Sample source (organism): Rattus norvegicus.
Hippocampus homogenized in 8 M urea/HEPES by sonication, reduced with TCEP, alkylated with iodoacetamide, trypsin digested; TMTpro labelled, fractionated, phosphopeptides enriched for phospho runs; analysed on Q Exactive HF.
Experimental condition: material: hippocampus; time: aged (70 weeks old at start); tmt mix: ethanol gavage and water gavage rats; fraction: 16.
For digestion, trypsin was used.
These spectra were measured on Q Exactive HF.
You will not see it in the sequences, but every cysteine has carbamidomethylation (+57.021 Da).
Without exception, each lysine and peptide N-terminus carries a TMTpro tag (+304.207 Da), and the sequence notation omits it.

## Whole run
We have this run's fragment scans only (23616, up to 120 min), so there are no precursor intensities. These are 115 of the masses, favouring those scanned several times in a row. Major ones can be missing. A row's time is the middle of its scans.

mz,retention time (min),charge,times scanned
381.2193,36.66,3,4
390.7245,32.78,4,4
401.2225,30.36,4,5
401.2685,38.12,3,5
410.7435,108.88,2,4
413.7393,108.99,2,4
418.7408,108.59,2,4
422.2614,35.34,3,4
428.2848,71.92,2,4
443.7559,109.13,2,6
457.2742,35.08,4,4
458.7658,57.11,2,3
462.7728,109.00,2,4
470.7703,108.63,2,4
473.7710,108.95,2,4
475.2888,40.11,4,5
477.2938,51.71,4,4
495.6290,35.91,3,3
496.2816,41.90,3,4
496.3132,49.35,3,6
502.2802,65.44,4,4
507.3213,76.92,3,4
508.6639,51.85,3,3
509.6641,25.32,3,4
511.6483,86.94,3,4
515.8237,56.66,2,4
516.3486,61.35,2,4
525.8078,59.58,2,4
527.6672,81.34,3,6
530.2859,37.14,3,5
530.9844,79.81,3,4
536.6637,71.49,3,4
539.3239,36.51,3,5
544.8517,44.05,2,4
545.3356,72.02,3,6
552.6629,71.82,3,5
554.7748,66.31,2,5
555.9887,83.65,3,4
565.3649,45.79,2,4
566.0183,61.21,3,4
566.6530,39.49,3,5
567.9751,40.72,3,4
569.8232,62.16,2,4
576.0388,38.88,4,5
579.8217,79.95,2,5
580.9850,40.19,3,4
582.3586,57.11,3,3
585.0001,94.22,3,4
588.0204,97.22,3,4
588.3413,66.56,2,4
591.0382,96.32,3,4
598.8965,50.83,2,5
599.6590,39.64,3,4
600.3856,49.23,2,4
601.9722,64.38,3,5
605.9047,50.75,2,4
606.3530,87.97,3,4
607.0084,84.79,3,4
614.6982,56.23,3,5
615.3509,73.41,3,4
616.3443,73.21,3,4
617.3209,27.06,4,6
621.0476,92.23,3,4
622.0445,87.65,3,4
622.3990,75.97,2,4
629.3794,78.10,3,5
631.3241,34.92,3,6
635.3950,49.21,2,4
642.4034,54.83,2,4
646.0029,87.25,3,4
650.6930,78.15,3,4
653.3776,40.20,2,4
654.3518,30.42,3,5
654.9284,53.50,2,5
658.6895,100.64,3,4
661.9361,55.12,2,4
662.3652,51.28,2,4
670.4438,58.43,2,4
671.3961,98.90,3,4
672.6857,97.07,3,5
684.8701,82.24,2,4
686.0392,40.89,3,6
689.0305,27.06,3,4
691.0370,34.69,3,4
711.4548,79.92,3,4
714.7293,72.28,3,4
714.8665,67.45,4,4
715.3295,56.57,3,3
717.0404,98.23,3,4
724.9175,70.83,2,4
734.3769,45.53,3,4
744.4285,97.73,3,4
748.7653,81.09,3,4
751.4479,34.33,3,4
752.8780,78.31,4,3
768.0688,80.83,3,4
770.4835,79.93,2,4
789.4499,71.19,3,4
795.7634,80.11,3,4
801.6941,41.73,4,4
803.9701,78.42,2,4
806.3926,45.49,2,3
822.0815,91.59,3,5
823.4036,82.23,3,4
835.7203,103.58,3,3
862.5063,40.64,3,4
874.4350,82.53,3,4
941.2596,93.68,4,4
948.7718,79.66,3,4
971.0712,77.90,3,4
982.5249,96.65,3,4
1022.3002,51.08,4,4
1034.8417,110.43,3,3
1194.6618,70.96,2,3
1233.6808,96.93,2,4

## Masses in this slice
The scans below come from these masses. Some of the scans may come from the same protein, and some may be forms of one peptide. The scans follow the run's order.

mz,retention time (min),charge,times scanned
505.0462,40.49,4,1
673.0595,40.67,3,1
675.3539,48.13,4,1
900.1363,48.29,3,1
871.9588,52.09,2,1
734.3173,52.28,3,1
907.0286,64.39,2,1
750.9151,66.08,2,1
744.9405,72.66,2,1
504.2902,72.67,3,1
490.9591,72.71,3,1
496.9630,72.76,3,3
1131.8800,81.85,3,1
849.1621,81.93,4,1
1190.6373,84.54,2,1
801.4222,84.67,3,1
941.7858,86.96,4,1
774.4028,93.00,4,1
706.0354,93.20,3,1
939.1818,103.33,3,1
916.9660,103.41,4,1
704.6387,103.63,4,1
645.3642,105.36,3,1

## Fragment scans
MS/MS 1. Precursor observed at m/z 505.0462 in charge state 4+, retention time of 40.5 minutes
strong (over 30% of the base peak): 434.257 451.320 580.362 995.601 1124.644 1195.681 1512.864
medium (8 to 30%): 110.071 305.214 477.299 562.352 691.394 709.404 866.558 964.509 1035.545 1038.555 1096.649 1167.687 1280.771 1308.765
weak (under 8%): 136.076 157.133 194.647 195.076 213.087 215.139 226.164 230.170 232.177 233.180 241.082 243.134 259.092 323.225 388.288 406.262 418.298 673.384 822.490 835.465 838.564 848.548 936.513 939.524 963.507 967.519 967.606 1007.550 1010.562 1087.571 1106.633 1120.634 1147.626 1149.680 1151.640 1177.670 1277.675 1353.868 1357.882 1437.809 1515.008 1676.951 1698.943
Peaks accounted for: y1 +K at 451.320 | y1++ at 226.164 | y2 +E at 580.362 | y3 +E at 709.404 | y4 +L at 822.490 | b1 +E at 434.257 | b2 +K at 866.558 | b3 +E at 995.601 | b4 +E at 1124.644 | b5 +A at 1195.681 | b6 +L at 1308.765 | b7 +E at 1437.809 | y2-H2O at 562.352 | y3-H2O at 691.394 | b2-H2O at 848.548 | b4-H2O at 1106.633 | b5-H2O at 1177.670 | a1 at 406.262 | a2 at 838.564 | a3 at 967.606 | a4 at 1096.649 | a5 at 1167.687 | a6 at 1280.771 | internal-LE-CO at 215.139 | internal-EE-H2O at 241.082 | internal-LE at 243.134 | internal-EE at 259.092 | tag ion at 305.214
Assignment: EKEEALEEK 99%
From: Diacylglycerol kinase iota (Dgki, F1MAB7)

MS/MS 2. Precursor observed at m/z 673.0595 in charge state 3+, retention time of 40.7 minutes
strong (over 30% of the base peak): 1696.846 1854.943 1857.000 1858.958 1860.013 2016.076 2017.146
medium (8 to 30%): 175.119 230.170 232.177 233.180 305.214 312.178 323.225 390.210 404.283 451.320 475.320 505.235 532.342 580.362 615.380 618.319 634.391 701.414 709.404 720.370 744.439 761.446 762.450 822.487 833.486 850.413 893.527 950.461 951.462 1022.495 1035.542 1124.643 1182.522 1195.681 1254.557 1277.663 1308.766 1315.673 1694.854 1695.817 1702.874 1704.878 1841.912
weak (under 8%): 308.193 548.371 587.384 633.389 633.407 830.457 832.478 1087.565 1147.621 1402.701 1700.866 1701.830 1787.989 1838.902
Same neutral mass as scan 1, at another charge and at about the same time. Shared peaks include scan 1's b4, b5, b6, y1, y2, y3 and y4.
Peaks accounted for: y1 +K at 451.320 | y2 +E at 580.362 | y3 +E at 709.404 | y4 +L at 822.487 | y5 +A at 893.527 | b4 at 1124.643 | b5 +A at 1195.681 | b6 +L at 1308.766 | tag ion at 305.214
Assignment: EKEEALEEK 90%
From: Diacylglycerol kinase iota (Dgki, F1MAB7)

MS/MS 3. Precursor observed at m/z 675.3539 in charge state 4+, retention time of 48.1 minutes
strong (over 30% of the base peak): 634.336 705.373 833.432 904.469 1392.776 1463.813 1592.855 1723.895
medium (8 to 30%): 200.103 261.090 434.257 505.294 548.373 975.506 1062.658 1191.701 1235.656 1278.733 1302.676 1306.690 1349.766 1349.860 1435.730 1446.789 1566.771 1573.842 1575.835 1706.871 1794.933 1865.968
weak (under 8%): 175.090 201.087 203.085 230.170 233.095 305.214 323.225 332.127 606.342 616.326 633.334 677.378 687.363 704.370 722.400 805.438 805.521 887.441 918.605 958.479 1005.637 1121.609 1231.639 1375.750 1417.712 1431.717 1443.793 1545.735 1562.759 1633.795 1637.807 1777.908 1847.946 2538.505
Peaks accounted for: y2 +PK at 548.373 | y4 +TR at 805.521 | y5 +L at 918.605 | y6 +S at 1005.637 | y7 +G at 1062.658 | y8 +E at 1191.701 | y9 +S at 1278.733 | y10 +N at 1392.776 | y11 +A at 1463.813 | y12 +E at 1592.855 | y13 +M at 1723.895 | y14 +A at 1794.933 | y15 +A at 1865.968 | b1 +E at 434.257 | b2 +A at 505.294 | b3 +E at 634.336 | b4 +A at 705.373 | b5 +Q at 833.432 | b6 +A at 904.469 | b7 +A at 975.506 | y10-NH3 at 1375.750 | y11-NH3 at 1446.789 | y12-NH3 at 1575.835 | y13-NH3 at 1706.871 | y14-NH3 at 1777.908 | y15-H2O at 1847.946 | b3-H2O at 616.326 | b4-H2O at 687.363 | b6-NH3 at 887.441 | b7-NH3 at 958.479 | a3 at 606.342 | a4 at 677.378 | a5 at 805.438 | internal-AM-CO at 175.090 | internal-AQ at 200.103 | internal-AE at 201.087 | internal-AM at 203.085 | internal-ME-CO at 233.095 | internal-ME at 261.090 | internal-AME at 332.127 | tag ion at 305.214
Assignment: EAEAQAAMEANSEGSLTRPK 99%
From: Complexin-1 (Cplx1, P63041)

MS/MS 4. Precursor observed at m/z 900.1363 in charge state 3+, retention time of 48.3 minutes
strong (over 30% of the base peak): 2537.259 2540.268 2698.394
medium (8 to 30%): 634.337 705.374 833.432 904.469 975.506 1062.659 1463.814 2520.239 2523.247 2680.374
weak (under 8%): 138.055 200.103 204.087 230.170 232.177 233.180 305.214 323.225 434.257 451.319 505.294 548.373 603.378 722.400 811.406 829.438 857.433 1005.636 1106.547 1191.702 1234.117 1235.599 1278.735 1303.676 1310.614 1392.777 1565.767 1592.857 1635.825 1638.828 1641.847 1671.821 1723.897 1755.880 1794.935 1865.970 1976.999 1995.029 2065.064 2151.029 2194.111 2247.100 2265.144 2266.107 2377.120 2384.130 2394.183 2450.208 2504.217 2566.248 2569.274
The same neutral mass as scan 3, at another charge and at about the same time. Shared peaks include scan 3's y8, y9, y10, y11, y12, y13, y14 and y15.
Peaks accounted for: y1 +K at 451.319 | y2 +P at 548.373 | y6 at 1005.636 | y7 +G at 1062.659 | y8 +E at 1191.702 | y9 +S at 1278.735 | y10 +N at 1392.777 | y11 +A at 1463.814 | y12 +E at 1592.857 | y13 +M at 1723.897 | y14 +A at 1794.935 | y15 +A at 1865.970 | y17 +AQ at 2065.064 | y18 +E at 2194.111 | y19 +A at 2265.144 | b1 +E at 434.257 | b2 +A at 505.294 | b3 +E at 634.337 | b4 +A at 705.374 | b5 +Q at 833.432 | b6 +A at 904.469 | b7 +A at 975.506 | b8 +M at 1106.547 | b9 +E at 1235.599 | b18 at 2151.029 | y16-NH3 at 1976.999 | p at 2698.394 | tag ion at 305.214
Assignment: EAEAQAAMEANSEGSLTRPK 99%
From: Complexin-1 (Cplx1, P63041)

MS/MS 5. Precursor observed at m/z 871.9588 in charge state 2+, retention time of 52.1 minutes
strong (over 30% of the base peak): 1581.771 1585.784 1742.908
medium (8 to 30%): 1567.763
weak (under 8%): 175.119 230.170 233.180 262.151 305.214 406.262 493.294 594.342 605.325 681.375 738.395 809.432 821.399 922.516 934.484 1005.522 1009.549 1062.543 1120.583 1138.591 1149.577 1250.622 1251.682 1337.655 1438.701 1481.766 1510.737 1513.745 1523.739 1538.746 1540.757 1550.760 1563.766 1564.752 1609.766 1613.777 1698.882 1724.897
Peaks accounted for: y1 +R at 175.119 | y2 +S at 262.151 | y5 +LTE at 605.325 | y7 +SE at 821.399 | y8 +I at 934.484 | y9 +A at 1005.522 | y10 +G at 1062.543 | y11 +S at 1149.577 | y12 +T at 1250.622 | y13 +S at 1337.655 | b1 +T at 406.262 | b2 +S at 493.294 | b3 +T at 594.342 | b4 +S at 681.375 | b5 +G at 738.395 | b6 +A at 809.432 | b7 +I at 922.516 | b8 +S at 1009.549 | b9 +E at 1138.591 | b10 +L at 1251.682 | b12 +TE at 1481.766 | b9-H2O at 1120.583 | p at 1742.908 | tag ion at 305.214
Assignment: TSTSGAISELTESR 99%
From: Sperm antigen with calponin homology and coiled-coil domains 1 (Specc1, A0A0G2K5D7)

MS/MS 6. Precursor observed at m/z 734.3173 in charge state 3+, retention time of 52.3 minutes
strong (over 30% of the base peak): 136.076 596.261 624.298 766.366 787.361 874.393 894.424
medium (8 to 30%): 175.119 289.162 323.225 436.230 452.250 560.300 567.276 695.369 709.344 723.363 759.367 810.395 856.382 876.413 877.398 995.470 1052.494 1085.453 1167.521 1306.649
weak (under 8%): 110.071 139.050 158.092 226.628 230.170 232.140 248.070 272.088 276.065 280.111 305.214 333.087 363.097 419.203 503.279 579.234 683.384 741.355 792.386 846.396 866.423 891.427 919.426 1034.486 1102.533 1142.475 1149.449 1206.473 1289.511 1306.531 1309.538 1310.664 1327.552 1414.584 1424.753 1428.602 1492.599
Peaks accounted for: y1 +R at 175.119 | y2 +G at 232.140 | y3 +G at 289.162 | y4 +F at 436.230 | y5 +C at 596.261 | y6 +I at 709.344 | y7 +G at 766.366 | y8 +Q at 894.424 | y9 +T at 995.470 | y10 +G at 1052.494 | y11 +D at 1167.521 | y12 +C at 1327.552 | y13 +S at 1414.584 | b1 +M[Oxidation] at 452.250 | b2 +D at 567.276 | b3 +G at 624.298 | b4 +Y at 787.361 | b5 +S at 874.393 | b7 +CD at 1149.449 | b8 +G at 1206.473 | b11 +TQG at 1492.599 | y1-NH3 at 158.092 | y4-NH3 at 419.203 | y5-NH3 at 579.234 | y8-NH3 at 877.398 | y10-H2O at 1034.486 | y12-H2O at 1309.538 | b2-CH4SO at 503.279 | b3-CH4SO at 560.300 | b4-CH4SO at 723.363 | b5-CH4SO at 810.395 | b5-H2O at 856.382 | b7-CH4SO at 1085.453 | b8-CH4SO at 1142.475 | b9-H2O at 1289.511 | b11-CH4SO at 1428.602 | a4 at 759.367 | a5 at 846.396 | internal-SC at 248.070 | internal-CD at 276.065 | internal-CDG at 333.087 | internal-SCD at 363.097 | imm Y at 136.076 | tag ion at 305.214
Assignment: M[Oxidation]DGYSCDGTQGICFGGR 99%
From: ADAM metallopeptidase domain 22 (Adam22, A0A8I5Y6E8)

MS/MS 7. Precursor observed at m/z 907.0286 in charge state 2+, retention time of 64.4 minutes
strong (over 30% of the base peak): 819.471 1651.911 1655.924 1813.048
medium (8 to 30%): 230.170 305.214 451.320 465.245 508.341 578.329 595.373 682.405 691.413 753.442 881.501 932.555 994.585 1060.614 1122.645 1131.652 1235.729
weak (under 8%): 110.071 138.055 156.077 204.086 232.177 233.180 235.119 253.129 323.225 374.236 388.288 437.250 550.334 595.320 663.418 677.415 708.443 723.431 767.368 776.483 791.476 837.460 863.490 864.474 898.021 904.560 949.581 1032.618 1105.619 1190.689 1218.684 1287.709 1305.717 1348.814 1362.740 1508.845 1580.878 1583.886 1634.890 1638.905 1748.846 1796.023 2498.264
Peaks accounted for: y1 +K at 451.320 | y2 +G at 508.341 | y3 +S at 595.373 | y4 +S at 682.405 | y5 +A at 753.442 | y6 +Q at 881.501 | y7 +I at 994.585 | y8 +Q at 1122.645 | y9 +L at 1235.729 | y10 +L at 1348.814 | b1 +C at 465.245 | b2 +L at 578.329 | b3 +L at 691.413 | b4 +Q at 819.471 | b5 +I at 932.555 | b6 +Q at 1060.614 | b7 +A at 1131.652 | b8 +S at 1218.684 | b9 +S at 1305.717 | b10 +G at 1362.740 | y6-H2O at 863.490 | y6-NH3 at 864.474 | y8-NH3 at 1105.619 | b9-H2O at 1287.709 | a1 at 437.250 | a2 at 550.334 | a3 at 663.418 | a4 at 791.476 | a5 at 904.560 | a6 at 1032.618 | a8 at 1190.689 | p-H2O++ at 898.021 | p at 1813.048 | tag ion at 305.214
Assignment: CLLQIQASSGK 99%
From: Mitochondrial carnitine/acylcarnitine carrier protein (Slc25a20, P97521)

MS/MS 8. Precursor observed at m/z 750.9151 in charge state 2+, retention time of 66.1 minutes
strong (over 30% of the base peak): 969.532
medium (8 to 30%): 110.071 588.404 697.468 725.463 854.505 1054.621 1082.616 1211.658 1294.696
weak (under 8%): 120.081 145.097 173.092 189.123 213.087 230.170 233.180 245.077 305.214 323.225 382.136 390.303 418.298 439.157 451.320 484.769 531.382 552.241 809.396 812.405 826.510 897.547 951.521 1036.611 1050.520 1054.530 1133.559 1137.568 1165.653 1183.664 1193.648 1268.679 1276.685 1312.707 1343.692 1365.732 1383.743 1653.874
Peaks accounted for: y2 +AV at 189.123 | b1 +I at 418.298 | b2 +I at 531.382 | b3 +G at 588.404 | b4 +H at 725.463 | b5 +E at 854.505 | b6 +D at 969.532 | b7 +L at 1082.616 | b8 +E at 1211.658 | b9 +T at 1312.707 | b10 +A at 1383.743 | b6-H2O at 951.521 | b8-H2O at 1193.648 | b9-H2O at 1294.696 | b10-H2O at 1365.732 | a1 at 390.303 | a4 at 697.468 | a5 at 826.510 | a7 at 1054.621 | a8 at 1183.664 | internal-TA-CO at 145.097 | internal-TA at 173.092 | internal-ED at 245.077 | internal-HED at 382.136 | internal-GHED at 439.157 | imm H at 110.071 | tag ion at 305.214
Assignment: IIGHEDLETAV 99%
From: Diacylglycerol kinase iota (Dgki, F1MAB7)

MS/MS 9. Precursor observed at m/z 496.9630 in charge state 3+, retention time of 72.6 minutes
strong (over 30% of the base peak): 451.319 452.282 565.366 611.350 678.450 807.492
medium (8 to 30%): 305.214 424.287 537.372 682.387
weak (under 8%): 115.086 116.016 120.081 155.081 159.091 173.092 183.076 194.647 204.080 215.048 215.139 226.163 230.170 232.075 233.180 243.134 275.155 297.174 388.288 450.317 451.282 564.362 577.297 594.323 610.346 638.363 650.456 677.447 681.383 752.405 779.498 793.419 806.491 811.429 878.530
Peaks accounted for: y1 +K at 451.319 | y1++ at 226.163 | y2 +C at 611.350 | y3 +A at 682.387 | y4 +E at 811.429 | b1 +F at 452.282 | b2 +L at 565.366 | b3 +L at 678.450 | b4 +E at 807.492 | b5 +A at 878.530 | y2-NH3 at 594.323 | y4-H2O at 793.419 | a1 at 424.287 | a2 at 537.372 | a3 at 650.456 | a4 at 779.498 | internal-AC-CO at 204.080 | internal-LE-CO at 215.139 | internal-AC at 232.075 | internal-LE at 243.134 | imm F at 120.081 | tag ion at 305.214
Assignment: FLLEACK 90%; else FLIEACK 5%
I/L variants: identical fragment masses.
From: Glutaminase kidney isoform, mitochondrial (Gls, P13264) (or a close relative)

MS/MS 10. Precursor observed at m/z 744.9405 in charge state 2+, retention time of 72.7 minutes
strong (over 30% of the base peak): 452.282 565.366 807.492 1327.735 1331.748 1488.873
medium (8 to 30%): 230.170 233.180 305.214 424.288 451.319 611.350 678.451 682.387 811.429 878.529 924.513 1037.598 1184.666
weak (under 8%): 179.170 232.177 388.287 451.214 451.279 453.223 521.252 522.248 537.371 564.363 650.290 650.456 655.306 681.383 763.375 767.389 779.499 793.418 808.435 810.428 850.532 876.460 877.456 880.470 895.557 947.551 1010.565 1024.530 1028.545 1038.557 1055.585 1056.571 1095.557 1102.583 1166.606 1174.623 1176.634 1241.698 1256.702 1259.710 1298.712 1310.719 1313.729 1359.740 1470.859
Same neutral mass as scan 9, in a different charge state and at about the same time. Recurring here: scan 9's b2, b3, b4, b5, y1, y2, y3 and y4.
Peaks accounted for: y1 +K at 451.319 | y2 +C at 611.350 | y3 +A at 682.387 | y4 +E at 811.429 | y5 +L at 924.513 | y6 +L at 1037.598 | b1 +F at 452.282 | b2 +L at 565.366 | b3 +L at 678.451 | b4 +E at 807.492 | b5 +A at 878.529 | b6 +C at 1038.557 | y4-H2O at 793.418 | a1 at 424.288 | a2 at 537.371 | a3 at 650.456 | a4 at 779.499 | a5 at 850.532 | a6 at 1010.565 | p at 1488.873 | tag ion at 305.214
Assignment: FLLEACK 90%; else FLIEACK 5%
I/L variants: identical fragment masses.
From: Glutaminase kidney isoform, mitochondrial (Gls, P13264) (or a close relative)

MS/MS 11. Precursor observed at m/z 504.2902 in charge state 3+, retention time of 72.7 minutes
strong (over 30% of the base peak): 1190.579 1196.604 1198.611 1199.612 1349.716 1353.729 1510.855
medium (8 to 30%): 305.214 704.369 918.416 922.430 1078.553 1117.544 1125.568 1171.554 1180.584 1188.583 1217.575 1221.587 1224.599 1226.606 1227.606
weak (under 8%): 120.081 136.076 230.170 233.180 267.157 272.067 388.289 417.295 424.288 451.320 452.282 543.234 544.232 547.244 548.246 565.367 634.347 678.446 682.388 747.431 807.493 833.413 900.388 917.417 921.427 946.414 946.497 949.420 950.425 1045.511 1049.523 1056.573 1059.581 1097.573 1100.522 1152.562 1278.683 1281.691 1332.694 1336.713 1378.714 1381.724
Peaks accounted for: y1 +K at 451.320 | y3 +AC at 682.388 | y4 +E[Cation:Na] at 833.413 | y5 +L at 946.497 | y6 +L at 1059.581 | b1 +F at 452.282 | b2 +L at 565.367 | b3 +L at 678.446 | a1 at 424.288 | p at 1510.855 | imm F at 120.081 | tag ion at 305.214
Assignment: FLLEACK + a sodium ion in place of a proton (+21.982 Da) (site open) 40%
From: Glutaminase kidney isoform, mitochondrial (Gls, P13264) (or a close relative), if the peptide is right

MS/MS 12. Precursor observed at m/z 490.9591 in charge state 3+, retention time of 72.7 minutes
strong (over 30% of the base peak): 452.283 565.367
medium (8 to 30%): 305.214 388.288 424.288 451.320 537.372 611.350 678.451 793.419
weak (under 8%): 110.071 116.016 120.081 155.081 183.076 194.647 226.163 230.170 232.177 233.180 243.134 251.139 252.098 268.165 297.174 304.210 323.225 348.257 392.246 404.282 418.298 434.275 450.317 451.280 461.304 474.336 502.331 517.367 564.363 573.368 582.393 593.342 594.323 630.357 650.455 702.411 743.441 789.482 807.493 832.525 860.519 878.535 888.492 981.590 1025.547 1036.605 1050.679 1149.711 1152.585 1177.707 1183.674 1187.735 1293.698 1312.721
Relative to scan 10, this peptide measures about 18.01 Da lighter. Shared peaks include scan 10's b1, b2, b3, y1 and y2. Shifted by that mass: that scan's b4 to 789.482, b5 to 860.519, y4 to 793.419.
Peaks accounted for: y1 +K at 451.320 | y1++ at 226.163 | y2 +C at 611.350 | y4 +E[Dehydrated]A at 793.419 | b1 +F at 452.283 | b2 +L at 565.367 | b3 +L at 678.451 | b4 +E[Dehydrated] at 789.482 | b5 +A at 860.519 | y2-H2O at 593.342 | y2-NH3 at 594.323 | y5-H2O at 888.492 | a1 at 424.288 | a2 at 537.372 | a3 at 650.455 | a5 at 832.525 | internal-E[Dehydrated]A-CO at 155.081 | internal-E[Dehydrated]A at 183.076 | imm F at 120.081 | tag ion at 305.214
Assignment: FLLE[Dehydrated]ACK 75%
From: Glutaminase kidney isoform, mitochondrial (Gls, P13264) (or a close relative), if the peptide is right

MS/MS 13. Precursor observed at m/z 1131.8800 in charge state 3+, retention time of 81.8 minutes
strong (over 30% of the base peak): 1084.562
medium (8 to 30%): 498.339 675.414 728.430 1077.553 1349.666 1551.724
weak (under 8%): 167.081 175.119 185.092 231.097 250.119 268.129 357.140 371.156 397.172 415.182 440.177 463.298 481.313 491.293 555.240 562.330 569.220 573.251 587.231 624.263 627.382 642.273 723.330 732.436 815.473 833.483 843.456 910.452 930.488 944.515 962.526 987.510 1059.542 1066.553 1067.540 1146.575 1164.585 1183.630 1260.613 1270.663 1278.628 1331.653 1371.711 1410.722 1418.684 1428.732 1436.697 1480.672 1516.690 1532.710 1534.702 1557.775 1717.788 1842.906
Peaks accounted for: y1 +R at 175.119 | y4 +PLI at 498.339 | y5 +E at 627.382 | y6 +T at 728.430 | y7 +D at 843.456 | y8 +S at 930.488 | y9 +G at 987.510 | y10 +P at 1084.562 | y11 +V at 1183.630 | y12 +S at 1270.663 | y13 +T at 1371.711 | y14 +G at 1428.732 | y15 +E at 1557.775 | y18 +PST at 1842.906 | b1 +W at 491.293 | b2 +A at 562.330 | b3 +L at 675.414 | b4 +G at 732.436 | b5 +T at 833.483 | b6 +E at 962.526 | b7 +D at 1077.553 | b8 +S at 1164.585 | b9 +N at 1278.628 | b10 +A at 1349.666 | b11 +S at 1436.697 | b12 +D at 1551.724 | y4-NH3 at 481.313 | y10-H2O at 1066.553 | y10-NH3 at 1067.540 | y14-H2O at 1410.722 | b5-H2O at 815.473 | b6-H2O at 944.515 | b7-H2O at 1059.542 | b8-H2O at 1146.575 | b9-H2O at 1260.613 | b10-H2O at 1331.653 | b11-H2O at 1418.684 | b12-NH3 at 1534.702 | b14-H2O at 1717.788 | a1 at 463.298 | internal-PS-H2O at 167.081 | internal-PS at 185.092 | internal-TE at 231.097 | internal-PGSD at 357.140 | internal-ASDP at 371.156 | internal-PSTE at 415.182 | internal-PSTEGT at 573.251 | internal-PGSDTE at 587.231
Assignment: WALGTEDSNASDPSTEGTSVPGSDTEPLIR 99%
From: Sperm antigen with calponin homology and coiled-coil domains 1 (Specc1, A0A0G2K5D7)

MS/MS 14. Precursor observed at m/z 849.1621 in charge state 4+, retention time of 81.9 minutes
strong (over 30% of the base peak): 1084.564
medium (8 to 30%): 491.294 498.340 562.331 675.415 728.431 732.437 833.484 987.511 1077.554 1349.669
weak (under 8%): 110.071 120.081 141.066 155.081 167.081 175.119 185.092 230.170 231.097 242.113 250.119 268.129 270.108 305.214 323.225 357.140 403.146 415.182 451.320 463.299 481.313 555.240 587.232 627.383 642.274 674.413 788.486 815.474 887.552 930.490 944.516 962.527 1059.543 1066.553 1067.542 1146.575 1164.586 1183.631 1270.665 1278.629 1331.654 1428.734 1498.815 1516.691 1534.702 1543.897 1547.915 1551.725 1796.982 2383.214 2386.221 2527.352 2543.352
The same neutral mass as scan 13, at another charge and at about the same time. Shared peaks include scan 13's y5, y6, y8, y9, y10, y11, y12 and y14.
Peaks accounted for: y1 +R at 175.119 | y4 +PLI at 498.340 | y5 +E at 627.383 | y6 +T at 728.431 | y8 +SD at 930.490 | y9 +G at 987.511 | y10 +P at 1084.564 | y11 +V at 1183.631 | y12 +S at 1270.665 | y14 +GT at 1428.734 | b1 +W at 491.294 | b2 +A at 562.331 | b3 +L at 675.415 | b4 +G at 732.437 | b5 +T at 833.484 | b6 +E at 962.527 | b7 +D at 1077.554 | b8 +S at 1164.586 | b9 +N at 1278.629 | b10 +A at 1349.669 | b12 +SD at 1551.725 | y4-NH3 at 481.313 | y10-H2O at 1066.553 | y10-NH3 at 1067.542 | b5-H2O at 815.474 | b6-H2O at 944.516 | b7-H2O at 1059.543 | b8-H2O at 1146.575 | b10-H2O at 1331.654 | b12-NH3 at 1534.702 | a1 at 463.299 | internal-PG at 155.081 | internal-PS-H2O at 167.081 | internal-PS at 185.092 | internal-TE at 231.097 | internal-PGS at 242.113 | internal-PGSD at 357.140 | internal-GTED at 403.146 | internal-PSTE at 415.182 | internal-PGSDTE at 587.232 | tag ion at 305.214
Assignment: WALGTEDSNASDPSTEGTSVPGSDTEPLIR 99%
From: Sperm antigen with calponin homology and coiled-coil domains 1 (Specc1, A0A0G2K5D7)

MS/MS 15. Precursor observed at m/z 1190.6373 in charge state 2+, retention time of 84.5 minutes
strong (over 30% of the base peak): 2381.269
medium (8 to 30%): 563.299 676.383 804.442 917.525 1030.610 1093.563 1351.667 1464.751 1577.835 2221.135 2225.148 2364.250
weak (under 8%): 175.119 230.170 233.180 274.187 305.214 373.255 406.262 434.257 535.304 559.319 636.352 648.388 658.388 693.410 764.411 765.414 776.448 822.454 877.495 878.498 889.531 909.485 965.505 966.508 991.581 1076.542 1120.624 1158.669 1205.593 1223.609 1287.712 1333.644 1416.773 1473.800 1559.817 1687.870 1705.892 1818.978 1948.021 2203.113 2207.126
Peaks accounted for: y1 +R at 175.119 | y2 +V at 274.187 | y3 +V at 373.255 | y5 +GE at 559.319 | y6 +V at 658.388 | y9 +GSY at 965.505 | y10 +Q at 1093.563 | y16++ at 909.485 | b1 +E at 434.257 | b2 +E at 563.299 | b3 +L at 676.383 | b4 +Q at 804.442 | b5 +L at 917.525 | b6 +L at 1030.610 | b7 +Q at 1158.669 | b8 +E at 1287.712 | b11 +QGS at 1559.817 | y10-NH3 at 1076.542 | y12-NH3 at 1333.644 | y15-NH3 at 1687.870 | a1 at 406.262 | a2 at 535.304 | a3 at 648.388 | a4 at 776.448 | a5 at 889.531 | tag ion at 305.214
Assignment: EELQLLQEQGSYVGEVVR 99%
From: 26S proteasome regulatory subunit 8 (Psmc5, P62198)

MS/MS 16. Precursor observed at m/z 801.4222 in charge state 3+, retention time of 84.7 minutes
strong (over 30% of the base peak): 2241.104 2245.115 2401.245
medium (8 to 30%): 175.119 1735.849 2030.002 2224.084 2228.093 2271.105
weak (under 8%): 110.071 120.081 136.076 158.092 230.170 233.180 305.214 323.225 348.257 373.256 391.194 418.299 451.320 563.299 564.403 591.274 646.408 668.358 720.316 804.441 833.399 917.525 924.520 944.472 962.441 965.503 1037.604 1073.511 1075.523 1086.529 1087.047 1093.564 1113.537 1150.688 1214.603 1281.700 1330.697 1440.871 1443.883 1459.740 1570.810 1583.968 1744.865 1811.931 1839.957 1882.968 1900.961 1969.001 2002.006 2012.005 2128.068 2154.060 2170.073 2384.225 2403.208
Peaks accounted for: y1 +R at 175.119 | y3 +VV at 373.256 | y9 at 965.503 | y10 +Q at 1093.564 | y16 at 1839.957 | y17 +E at 1969.001 | b2 +EE at 563.299 | b4 +LQ at 804.441 | b5 +L at 917.525 | b12 at 1744.865 | b14 +VG at 1900.961 | b15 +E at 2030.002 | y1-NH3 at 158.092 | b15-H2O at 2012.005 | a15 at 2002.006 | imm Y at 136.076 | tag ion at 305.214
Assignment: EELQLLQEQGSYVGEVVR with a sodium ion in place of a proton (+21.982 Da) (unlocalised) 40%
From: 26S proteasome regulatory subunit 8 (Psmc5, P62198), if the peptide is right

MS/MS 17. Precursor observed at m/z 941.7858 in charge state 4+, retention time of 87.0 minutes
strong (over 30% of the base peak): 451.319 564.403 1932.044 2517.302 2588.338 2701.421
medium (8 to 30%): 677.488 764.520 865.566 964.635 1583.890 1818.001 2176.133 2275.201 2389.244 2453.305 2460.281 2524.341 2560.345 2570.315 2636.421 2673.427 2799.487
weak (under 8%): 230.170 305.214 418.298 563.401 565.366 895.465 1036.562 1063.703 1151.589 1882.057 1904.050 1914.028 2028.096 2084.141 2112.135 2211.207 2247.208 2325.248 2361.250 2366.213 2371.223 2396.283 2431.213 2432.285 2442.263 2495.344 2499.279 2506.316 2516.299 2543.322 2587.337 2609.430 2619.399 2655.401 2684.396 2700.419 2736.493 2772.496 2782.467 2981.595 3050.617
Peaks accounted for: y1 +K at 451.319 | y2 +I at 564.403 | y3 +L at 677.488 | y4 +S at 764.520 | y5 +T at 865.566 | y6 +V at 964.635 | y7 +V at 1063.703 | b1 +L at 418.298 | b2 +F at 565.366 | b6 at 1036.562 | b7 +D at 1151.589 | b8 +K at 1583.890 | b10 +PH at 1818.001 | b11 +N at 1932.044 | b13 +PM[Oxidation] at 2176.133 | b14 +V at 2275.201 | b15 +N at 2389.244 | b16 +A at 2460.281 | b17 +G at 2517.302 | b18 +A at 2588.338 | b19 +I at 2701.421 | b11-H2O at 1914.028 | b13-CH4SO at 2112.135 | b14-CH4SO at 2211.207 | b15-CH4SO at 2325.248 | b15-H2O at 2371.223 | b16-CH4SO at 2396.283 | b16-H2O at 2442.263 | b17-CH4SO at 2453.305 | b17-H2O at 2499.279 | b18-CH4SO at 2524.341 | b18-H2O at 2570.315 | b19-NH3 at 2684.396 | b20-CH4SO at 2736.493 | b20-H2O at 2782.467 | a11 at 1904.050 | a14 at 2247.208 | a15 at 2361.250 | a16 at 2432.285 | a18 at 2560.345 | a19 at 2673.427 | tag ion at 305.214
Assignment: LFLNEDDKPHNPM[Oxidation]VNAGAIVVTSLIK 99%
From: Glutaminase kidney isoform, mitochondrial (Gls, P13264)

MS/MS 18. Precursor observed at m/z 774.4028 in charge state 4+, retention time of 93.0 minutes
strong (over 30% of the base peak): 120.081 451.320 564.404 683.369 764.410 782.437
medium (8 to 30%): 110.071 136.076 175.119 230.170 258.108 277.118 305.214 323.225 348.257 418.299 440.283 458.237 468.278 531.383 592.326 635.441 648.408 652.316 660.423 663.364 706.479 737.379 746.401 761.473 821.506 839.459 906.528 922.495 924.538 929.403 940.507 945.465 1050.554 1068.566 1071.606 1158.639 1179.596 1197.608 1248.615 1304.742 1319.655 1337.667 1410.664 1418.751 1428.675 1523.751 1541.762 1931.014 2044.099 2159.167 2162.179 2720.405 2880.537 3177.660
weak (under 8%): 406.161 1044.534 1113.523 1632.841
Peaks accounted for: y1 +K at 451.320 | y2 +I at 564.404 | y3 +A at 635.441 | y4 +A at 706.479 | y5 +D at 821.506 | y9++ at 663.364 | b1 +Y at 468.278 | b3 +SQ at 683.369 | b4 +V at 782.437 | b5 +G at 839.459 | b6 +T at 940.507 | b7 +Q at 1068.566 | b8 +E at 1197.608 | b10 +CA at 1428.675 | b11 +I at 1541.762 | b6-H2O at 922.495 | b7-H2O at 1050.554 | b8-H2O at 1179.596 | b10-H2O at 1410.664 | b11-H2O at 1523.751 | a1 at 440.283 | internal-QE at 258.108 | internal-EF at 277.118 | internal-EFE at 406.161 | imm F at 120.081 | imm Y at 136.076 | tag ion at 305.214
Assignment: YSQVGTQECAIVEFEEVDAAIK 99%
From: La ribonucleoprotein domain family, member 6 (Predicted) (Larp6, A6J549)

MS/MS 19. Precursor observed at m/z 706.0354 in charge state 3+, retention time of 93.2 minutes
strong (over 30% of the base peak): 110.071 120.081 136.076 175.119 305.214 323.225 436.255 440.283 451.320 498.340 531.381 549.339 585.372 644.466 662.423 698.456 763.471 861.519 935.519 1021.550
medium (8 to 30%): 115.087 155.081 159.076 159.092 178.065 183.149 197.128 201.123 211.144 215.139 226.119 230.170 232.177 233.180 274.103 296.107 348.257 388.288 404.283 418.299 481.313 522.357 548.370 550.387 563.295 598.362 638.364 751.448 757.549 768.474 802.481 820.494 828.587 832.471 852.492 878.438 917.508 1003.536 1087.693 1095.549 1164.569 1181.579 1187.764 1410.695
Peaks accounted for: y1 +R at 175.119 | y4 +PLL at 498.340 | y5 +S at 585.372 | y6 +L at 698.456 | y7 +Y at 861.519 | y8 +C at 1021.550 | y9 +C at 1181.579 | b1 +M at 436.255 | b2 +I at 549.339 | b3 +L at 662.423 | b4 +T at 763.471 | b5 +G at 820.494 | b6 +D at 935.519 | b7 +C at 1095.549 | y4-NH3 at 481.313 | y8-H2O at 1003.536 | b5-H2O at 802.481 | b6-H2O at 917.508 | internal-TG at 159.076 | internal-PL-CO at 183.149 | internal-LT-H2O at 197.128 | internal-LS at 201.123 | internal-PL at 211.144 | internal-LT at 215.139 | internal-TGD at 274.103 | imm Y at 136.076 | tag ion at 305.214
Assignment: MILTGDCCYLSPLLR 99%
From: Phospholipid phosphatase-related protein type 1 (Plppr1, Q6WAY2)

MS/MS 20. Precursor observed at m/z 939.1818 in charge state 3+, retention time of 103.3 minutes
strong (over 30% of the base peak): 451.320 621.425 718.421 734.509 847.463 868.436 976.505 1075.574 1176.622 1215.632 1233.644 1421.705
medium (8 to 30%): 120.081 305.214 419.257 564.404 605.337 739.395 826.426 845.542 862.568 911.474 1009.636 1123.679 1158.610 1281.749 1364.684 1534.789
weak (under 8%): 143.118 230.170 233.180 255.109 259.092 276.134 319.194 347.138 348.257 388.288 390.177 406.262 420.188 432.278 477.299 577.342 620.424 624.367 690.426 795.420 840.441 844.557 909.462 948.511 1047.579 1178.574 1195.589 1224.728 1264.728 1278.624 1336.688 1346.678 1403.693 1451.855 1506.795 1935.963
Peaks accounted for: y1 +K at 451.320 | y2 +L at 564.404 | y3 +G at 621.425 | y4 +L at 734.509 | y5 +Q at 862.568 | y6 +F at 1009.636 | y7 +N at 1123.679 | y8 +T at 1224.728 | y9 +G at 1281.749 | y11 +GI at 1451.855 | b1 +N at 419.257 | b2 +W at 605.337 | b3 +I at 718.421 | b4 +E at 847.463 | b5 +E at 976.505 | b6 +V at 1075.574 | b7 +T at 1176.622 | b8 +G at 1233.644 | b9 +M at 1364.684 | b10 +G at 1421.705 | b11 +I at 1534.789 | y5-NH3 at 845.542 | y9-NH3 at 1264.728 | b7-H2O at 1158.610 | b8-H2O at 1215.632 | b9-H2O at 1346.678 | b10-H2O at 1403.693 | b15-H2O at 1935.963 | a2 at 577.342 | a3 at 690.426 | a5 at 948.511 | a6 at 1047.579 | a9 at 1336.688 | a11 at 1506.795 | internal-EE at 259.092 | internal-FQ at 276.134 | internal-TGMG at 347.138 | internal-NFQ at 390.177 | internal-GTNF at 420.188 | imm F at 120.081 | tag ion at 305.214
Assignment: NWIEEVTGMGIGTNFQLGLK 99%
From: Calponin-3 (Cnn3, P37397)

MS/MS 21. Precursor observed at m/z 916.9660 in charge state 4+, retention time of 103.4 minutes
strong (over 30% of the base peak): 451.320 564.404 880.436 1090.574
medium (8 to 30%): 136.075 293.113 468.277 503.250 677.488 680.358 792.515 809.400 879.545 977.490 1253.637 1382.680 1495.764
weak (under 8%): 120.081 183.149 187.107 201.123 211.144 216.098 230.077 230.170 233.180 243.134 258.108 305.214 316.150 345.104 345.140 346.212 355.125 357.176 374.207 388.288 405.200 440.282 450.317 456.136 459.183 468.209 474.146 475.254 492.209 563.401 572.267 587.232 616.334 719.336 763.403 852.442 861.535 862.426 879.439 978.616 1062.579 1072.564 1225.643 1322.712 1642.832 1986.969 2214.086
Peaks accounted for: y1 +K at 451.320 | y2 +L at 564.404 | y3 +I at 677.488 | y4 +D at 792.515 | y5 +S at 879.545 | y6 +V at 978.616 | y9 +DND at 1322.712 | b1 +Y at 468.277 | b3 +PD at 680.358 | b4 +E at 809.400 | b5 +A at 880.436 | b6 +P at 977.490 | b7 +L at 1090.574 | b8 +Y at 1253.637 | b9 +E at 1382.680 | b10 +I at 1495.764 | b11 +F at 1642.832 | b14 +SQE at 1986.969 | b16 +NL at 2214.086 | y5-H2O at 861.535 | b5-H2O at 862.426 | b7-H2O at 1072.564 | a5 at 852.442 | a7 at 1062.579 | a8 at 1225.643 | internal-PL-CO at 183.149 | internal-VS at 187.107 | internal-PL at 211.144 | internal-SQ at 216.098 | internal-DN at 230.077 | internal-EI at 243.134 | internal-QE at 258.108 | internal-YE at 293.113 | internal-SDI at 316.150 | internal-DND at 345.104 | internal-SQE at 345.140 | internal-ENL at 357.176 | internal-PLY at 374.207 | internal-SQEN at 459.183 | internal-EDND at 474.146 | internal-FSQE at 492.209 | internal-PLYE at 503.250 | internal-PLYEI at 616.334 | internal-PLYEIF at 763.403 | imm F at 120.081 | imm Y at 136.075 | tag ion at 305.214
Assignment: YPDEAPLYEIFSQENLEDNDVSDILK 99%
From: RWD domain-containing protein 1 (Rwdd1, Q99ND9)

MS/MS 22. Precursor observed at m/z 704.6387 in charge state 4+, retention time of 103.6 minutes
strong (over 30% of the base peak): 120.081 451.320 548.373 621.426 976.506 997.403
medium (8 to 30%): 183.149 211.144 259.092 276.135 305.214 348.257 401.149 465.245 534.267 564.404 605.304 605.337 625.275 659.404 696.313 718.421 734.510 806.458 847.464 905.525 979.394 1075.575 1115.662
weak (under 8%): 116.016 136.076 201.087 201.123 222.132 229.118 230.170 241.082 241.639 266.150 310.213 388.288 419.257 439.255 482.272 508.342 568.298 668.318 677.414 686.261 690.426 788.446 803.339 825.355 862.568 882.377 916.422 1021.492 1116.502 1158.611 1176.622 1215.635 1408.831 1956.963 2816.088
The same neutral mass as scan 20, in a different charge state and at about the same time. The peaks in common include scan 20's b5, b6, b7, y1, y2, y3, y4 and y5.
Peaks accounted for: y1 +K at 451.320 | y2 +L at 564.404 | y3 +G at 621.426 | y4 +L at 734.510 | y5 +Q at 862.568 | b1 +N at 419.257 | b2 +W at 605.337 | b3 +I at 718.421 | b4 +E at 847.464 | b5 +E at 976.506 | b6 +V at 1075.575 | b7 +T at 1176.622 | b7-H2O at 1158.611 | b8-H2O at 1215.635 | a3 at 690.426 | imm F at 120.081 | tag ion at 305.214
Assignment: NWIEEVTGMGIGTNFQLGLK 99%
From: Calponin-3 (Cnn3, P37397)

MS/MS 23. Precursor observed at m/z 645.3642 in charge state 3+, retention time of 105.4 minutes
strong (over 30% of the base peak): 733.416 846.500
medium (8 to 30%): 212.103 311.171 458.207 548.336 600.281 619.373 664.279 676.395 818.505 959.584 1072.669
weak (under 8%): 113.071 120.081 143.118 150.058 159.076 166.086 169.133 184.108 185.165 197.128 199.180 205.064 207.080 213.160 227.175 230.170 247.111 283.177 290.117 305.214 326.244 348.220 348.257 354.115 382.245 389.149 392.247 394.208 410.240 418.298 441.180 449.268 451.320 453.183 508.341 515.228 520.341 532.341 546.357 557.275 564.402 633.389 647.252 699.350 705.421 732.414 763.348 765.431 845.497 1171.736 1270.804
Peaks accounted for: y1 +M at 150.058 | y2 +G at 207.080 | y3 +M[Oxidation] at 354.115 | y4 +V at 453.183 | y6 +PN at 664.279 | y7 +V at 763.348 | b1 +S at 392.247 | b2 +G at 449.268 | b3 +V at 548.336 | b4 +A at 619.373 | b5 +G at 676.395 | b6 +G at 733.416 | b7 +I at 846.500 | b8 +L at 959.584 | b9 +L at 1072.669 | b10 +V at 1171.736 | b11 +V at 1270.804 | y3-CH4SO at 290.117 | y6-CH4SO at 600.281 | y6-NH3 at 647.252 | y7-CH4SO at 699.350 | a3 at 520.341 | a6 at 705.421 | a7 at 818.505 | internal-VP-CO at 169.133 | internal-PN-CO at 184.108 | internal-LV-CO at 185.165 | internal-VP at 197.128 | internal-IL-CO at 199.180 | internal-M[Oxidation]G at 205.064 | internal-PN at 212.103 | internal-LV at 213.160 | internal-IL at 227.175 | internal-VM[Oxidation] at 247.111 | internal-VPN at 311.171 | internal-LLV at 326.244 | internal-VVPN at 410.240 | internal-PNVM[Oxidation] at 458.207 | internal-PNVM[Oxidation]G at 515.228 | tag ion at 305.214
Assignment: SGVAGGILLVVPNVM[Oxidation]GM 98%
From: Glutaminase kidney isoform, mitochondrial (Gls, P13264)

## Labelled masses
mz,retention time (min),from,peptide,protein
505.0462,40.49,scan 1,EKEEALEEK,Dgki
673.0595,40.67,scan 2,EKEEALEEK,Dgki
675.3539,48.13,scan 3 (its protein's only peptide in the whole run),EAEAQAAMEANSEGSLTRPK,Cplx1 (rests on one peptide)
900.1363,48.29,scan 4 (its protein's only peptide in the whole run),EAEAQAAMEANSEGSLTRPK,Cplx1 (rests on one peptide)
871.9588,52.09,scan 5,TSTSGAISELTESR,Specc1
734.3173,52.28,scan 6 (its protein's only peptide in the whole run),M[Oxidation]DGYSCDGTQGICFGGR,Adam22 (rests on one peptide)
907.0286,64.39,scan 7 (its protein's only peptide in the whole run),CLLQIQASSGK,Slc25a20 (rests on one peptide)
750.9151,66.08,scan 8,IIGHEDLETAV,Dgki
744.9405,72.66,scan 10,FLLEACK,Gls (or a close relative)
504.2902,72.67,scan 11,"FLLEACK and a sodium ion in place of a proton (+21.982 Da), position not fixed by the fragments (only a guess)","Gls (or a close relative), if the peptide is right"
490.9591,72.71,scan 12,FLLE[Dehydrated]ACK (uncertain),"Gls (or a close relative), if the peptide is right"
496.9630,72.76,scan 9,FLLEACK,Gls (or a close relative)
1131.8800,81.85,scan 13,WALGTEDSNASDPSTEGTSVPGSDTEPLIR,Specc1
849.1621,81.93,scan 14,WALGTEDSNASDPSTEGTSVPGSDTEPLIR,Specc1
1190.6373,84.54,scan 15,EELQLLQEQGSYVGEVVR,Psmc5
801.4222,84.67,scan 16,EELQLLQEQGSYVGEVVR with a sodium ion in place of a proton (+21.982 Da) (unlocalised) (only a guess),"Psmc5, if the peptide is right"
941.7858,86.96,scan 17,LFLNEDDKPHNPM[Oxidation]VNAGAIVVTSLIK,Gls
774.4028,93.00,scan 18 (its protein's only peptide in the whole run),YSQVGTQECAIVEFEEVDAAIK,Larp6 (rests on one peptide)
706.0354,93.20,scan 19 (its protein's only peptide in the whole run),MILTGDCCYLSPLLR,Plppr1 (rests on one peptide)
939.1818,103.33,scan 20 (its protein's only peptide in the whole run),NWIEEVTGMGIGTNFQLGLK,Cnn3 (rests on one peptide)
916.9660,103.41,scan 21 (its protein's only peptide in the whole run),YPDEAPLYEIFSQENLEDNDVSDILK,Rwdd1 (rests on one peptide)
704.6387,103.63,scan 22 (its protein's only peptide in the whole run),NWIEEVTGMGIGTNFQLGLK,Cnn3 (rests on one peptide)
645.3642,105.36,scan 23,SGVAGGILLVVPNVM[Oxidation]GM,Gls

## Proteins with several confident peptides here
- Scans 1, 2 and 8: 2 peptides of Diacylglycerol kinase iota (Dgki, F1MAB7). These scans cover residues 108-116 and 1040-1050 of its 1050 residues.
- Scans 5, 13 and 14: 2 peptides of Sperm antigen with calponin homology and coiled-coil domains 1 (Specc1, A0A0G2K5D7). These scans cover residues 75-88 and 197-226 of its 1058 residues.
- Scans 9, 10, 17 and 23: 3 peptides of Glutaminase kidney isoform, mitochondrial (Gls, P13264). These scans cover residues 326-351, 487-503 and 609-615 of its 674 residues. 1 of the peptides could also come from a close relative. Scans 11 and 12 may belong here too.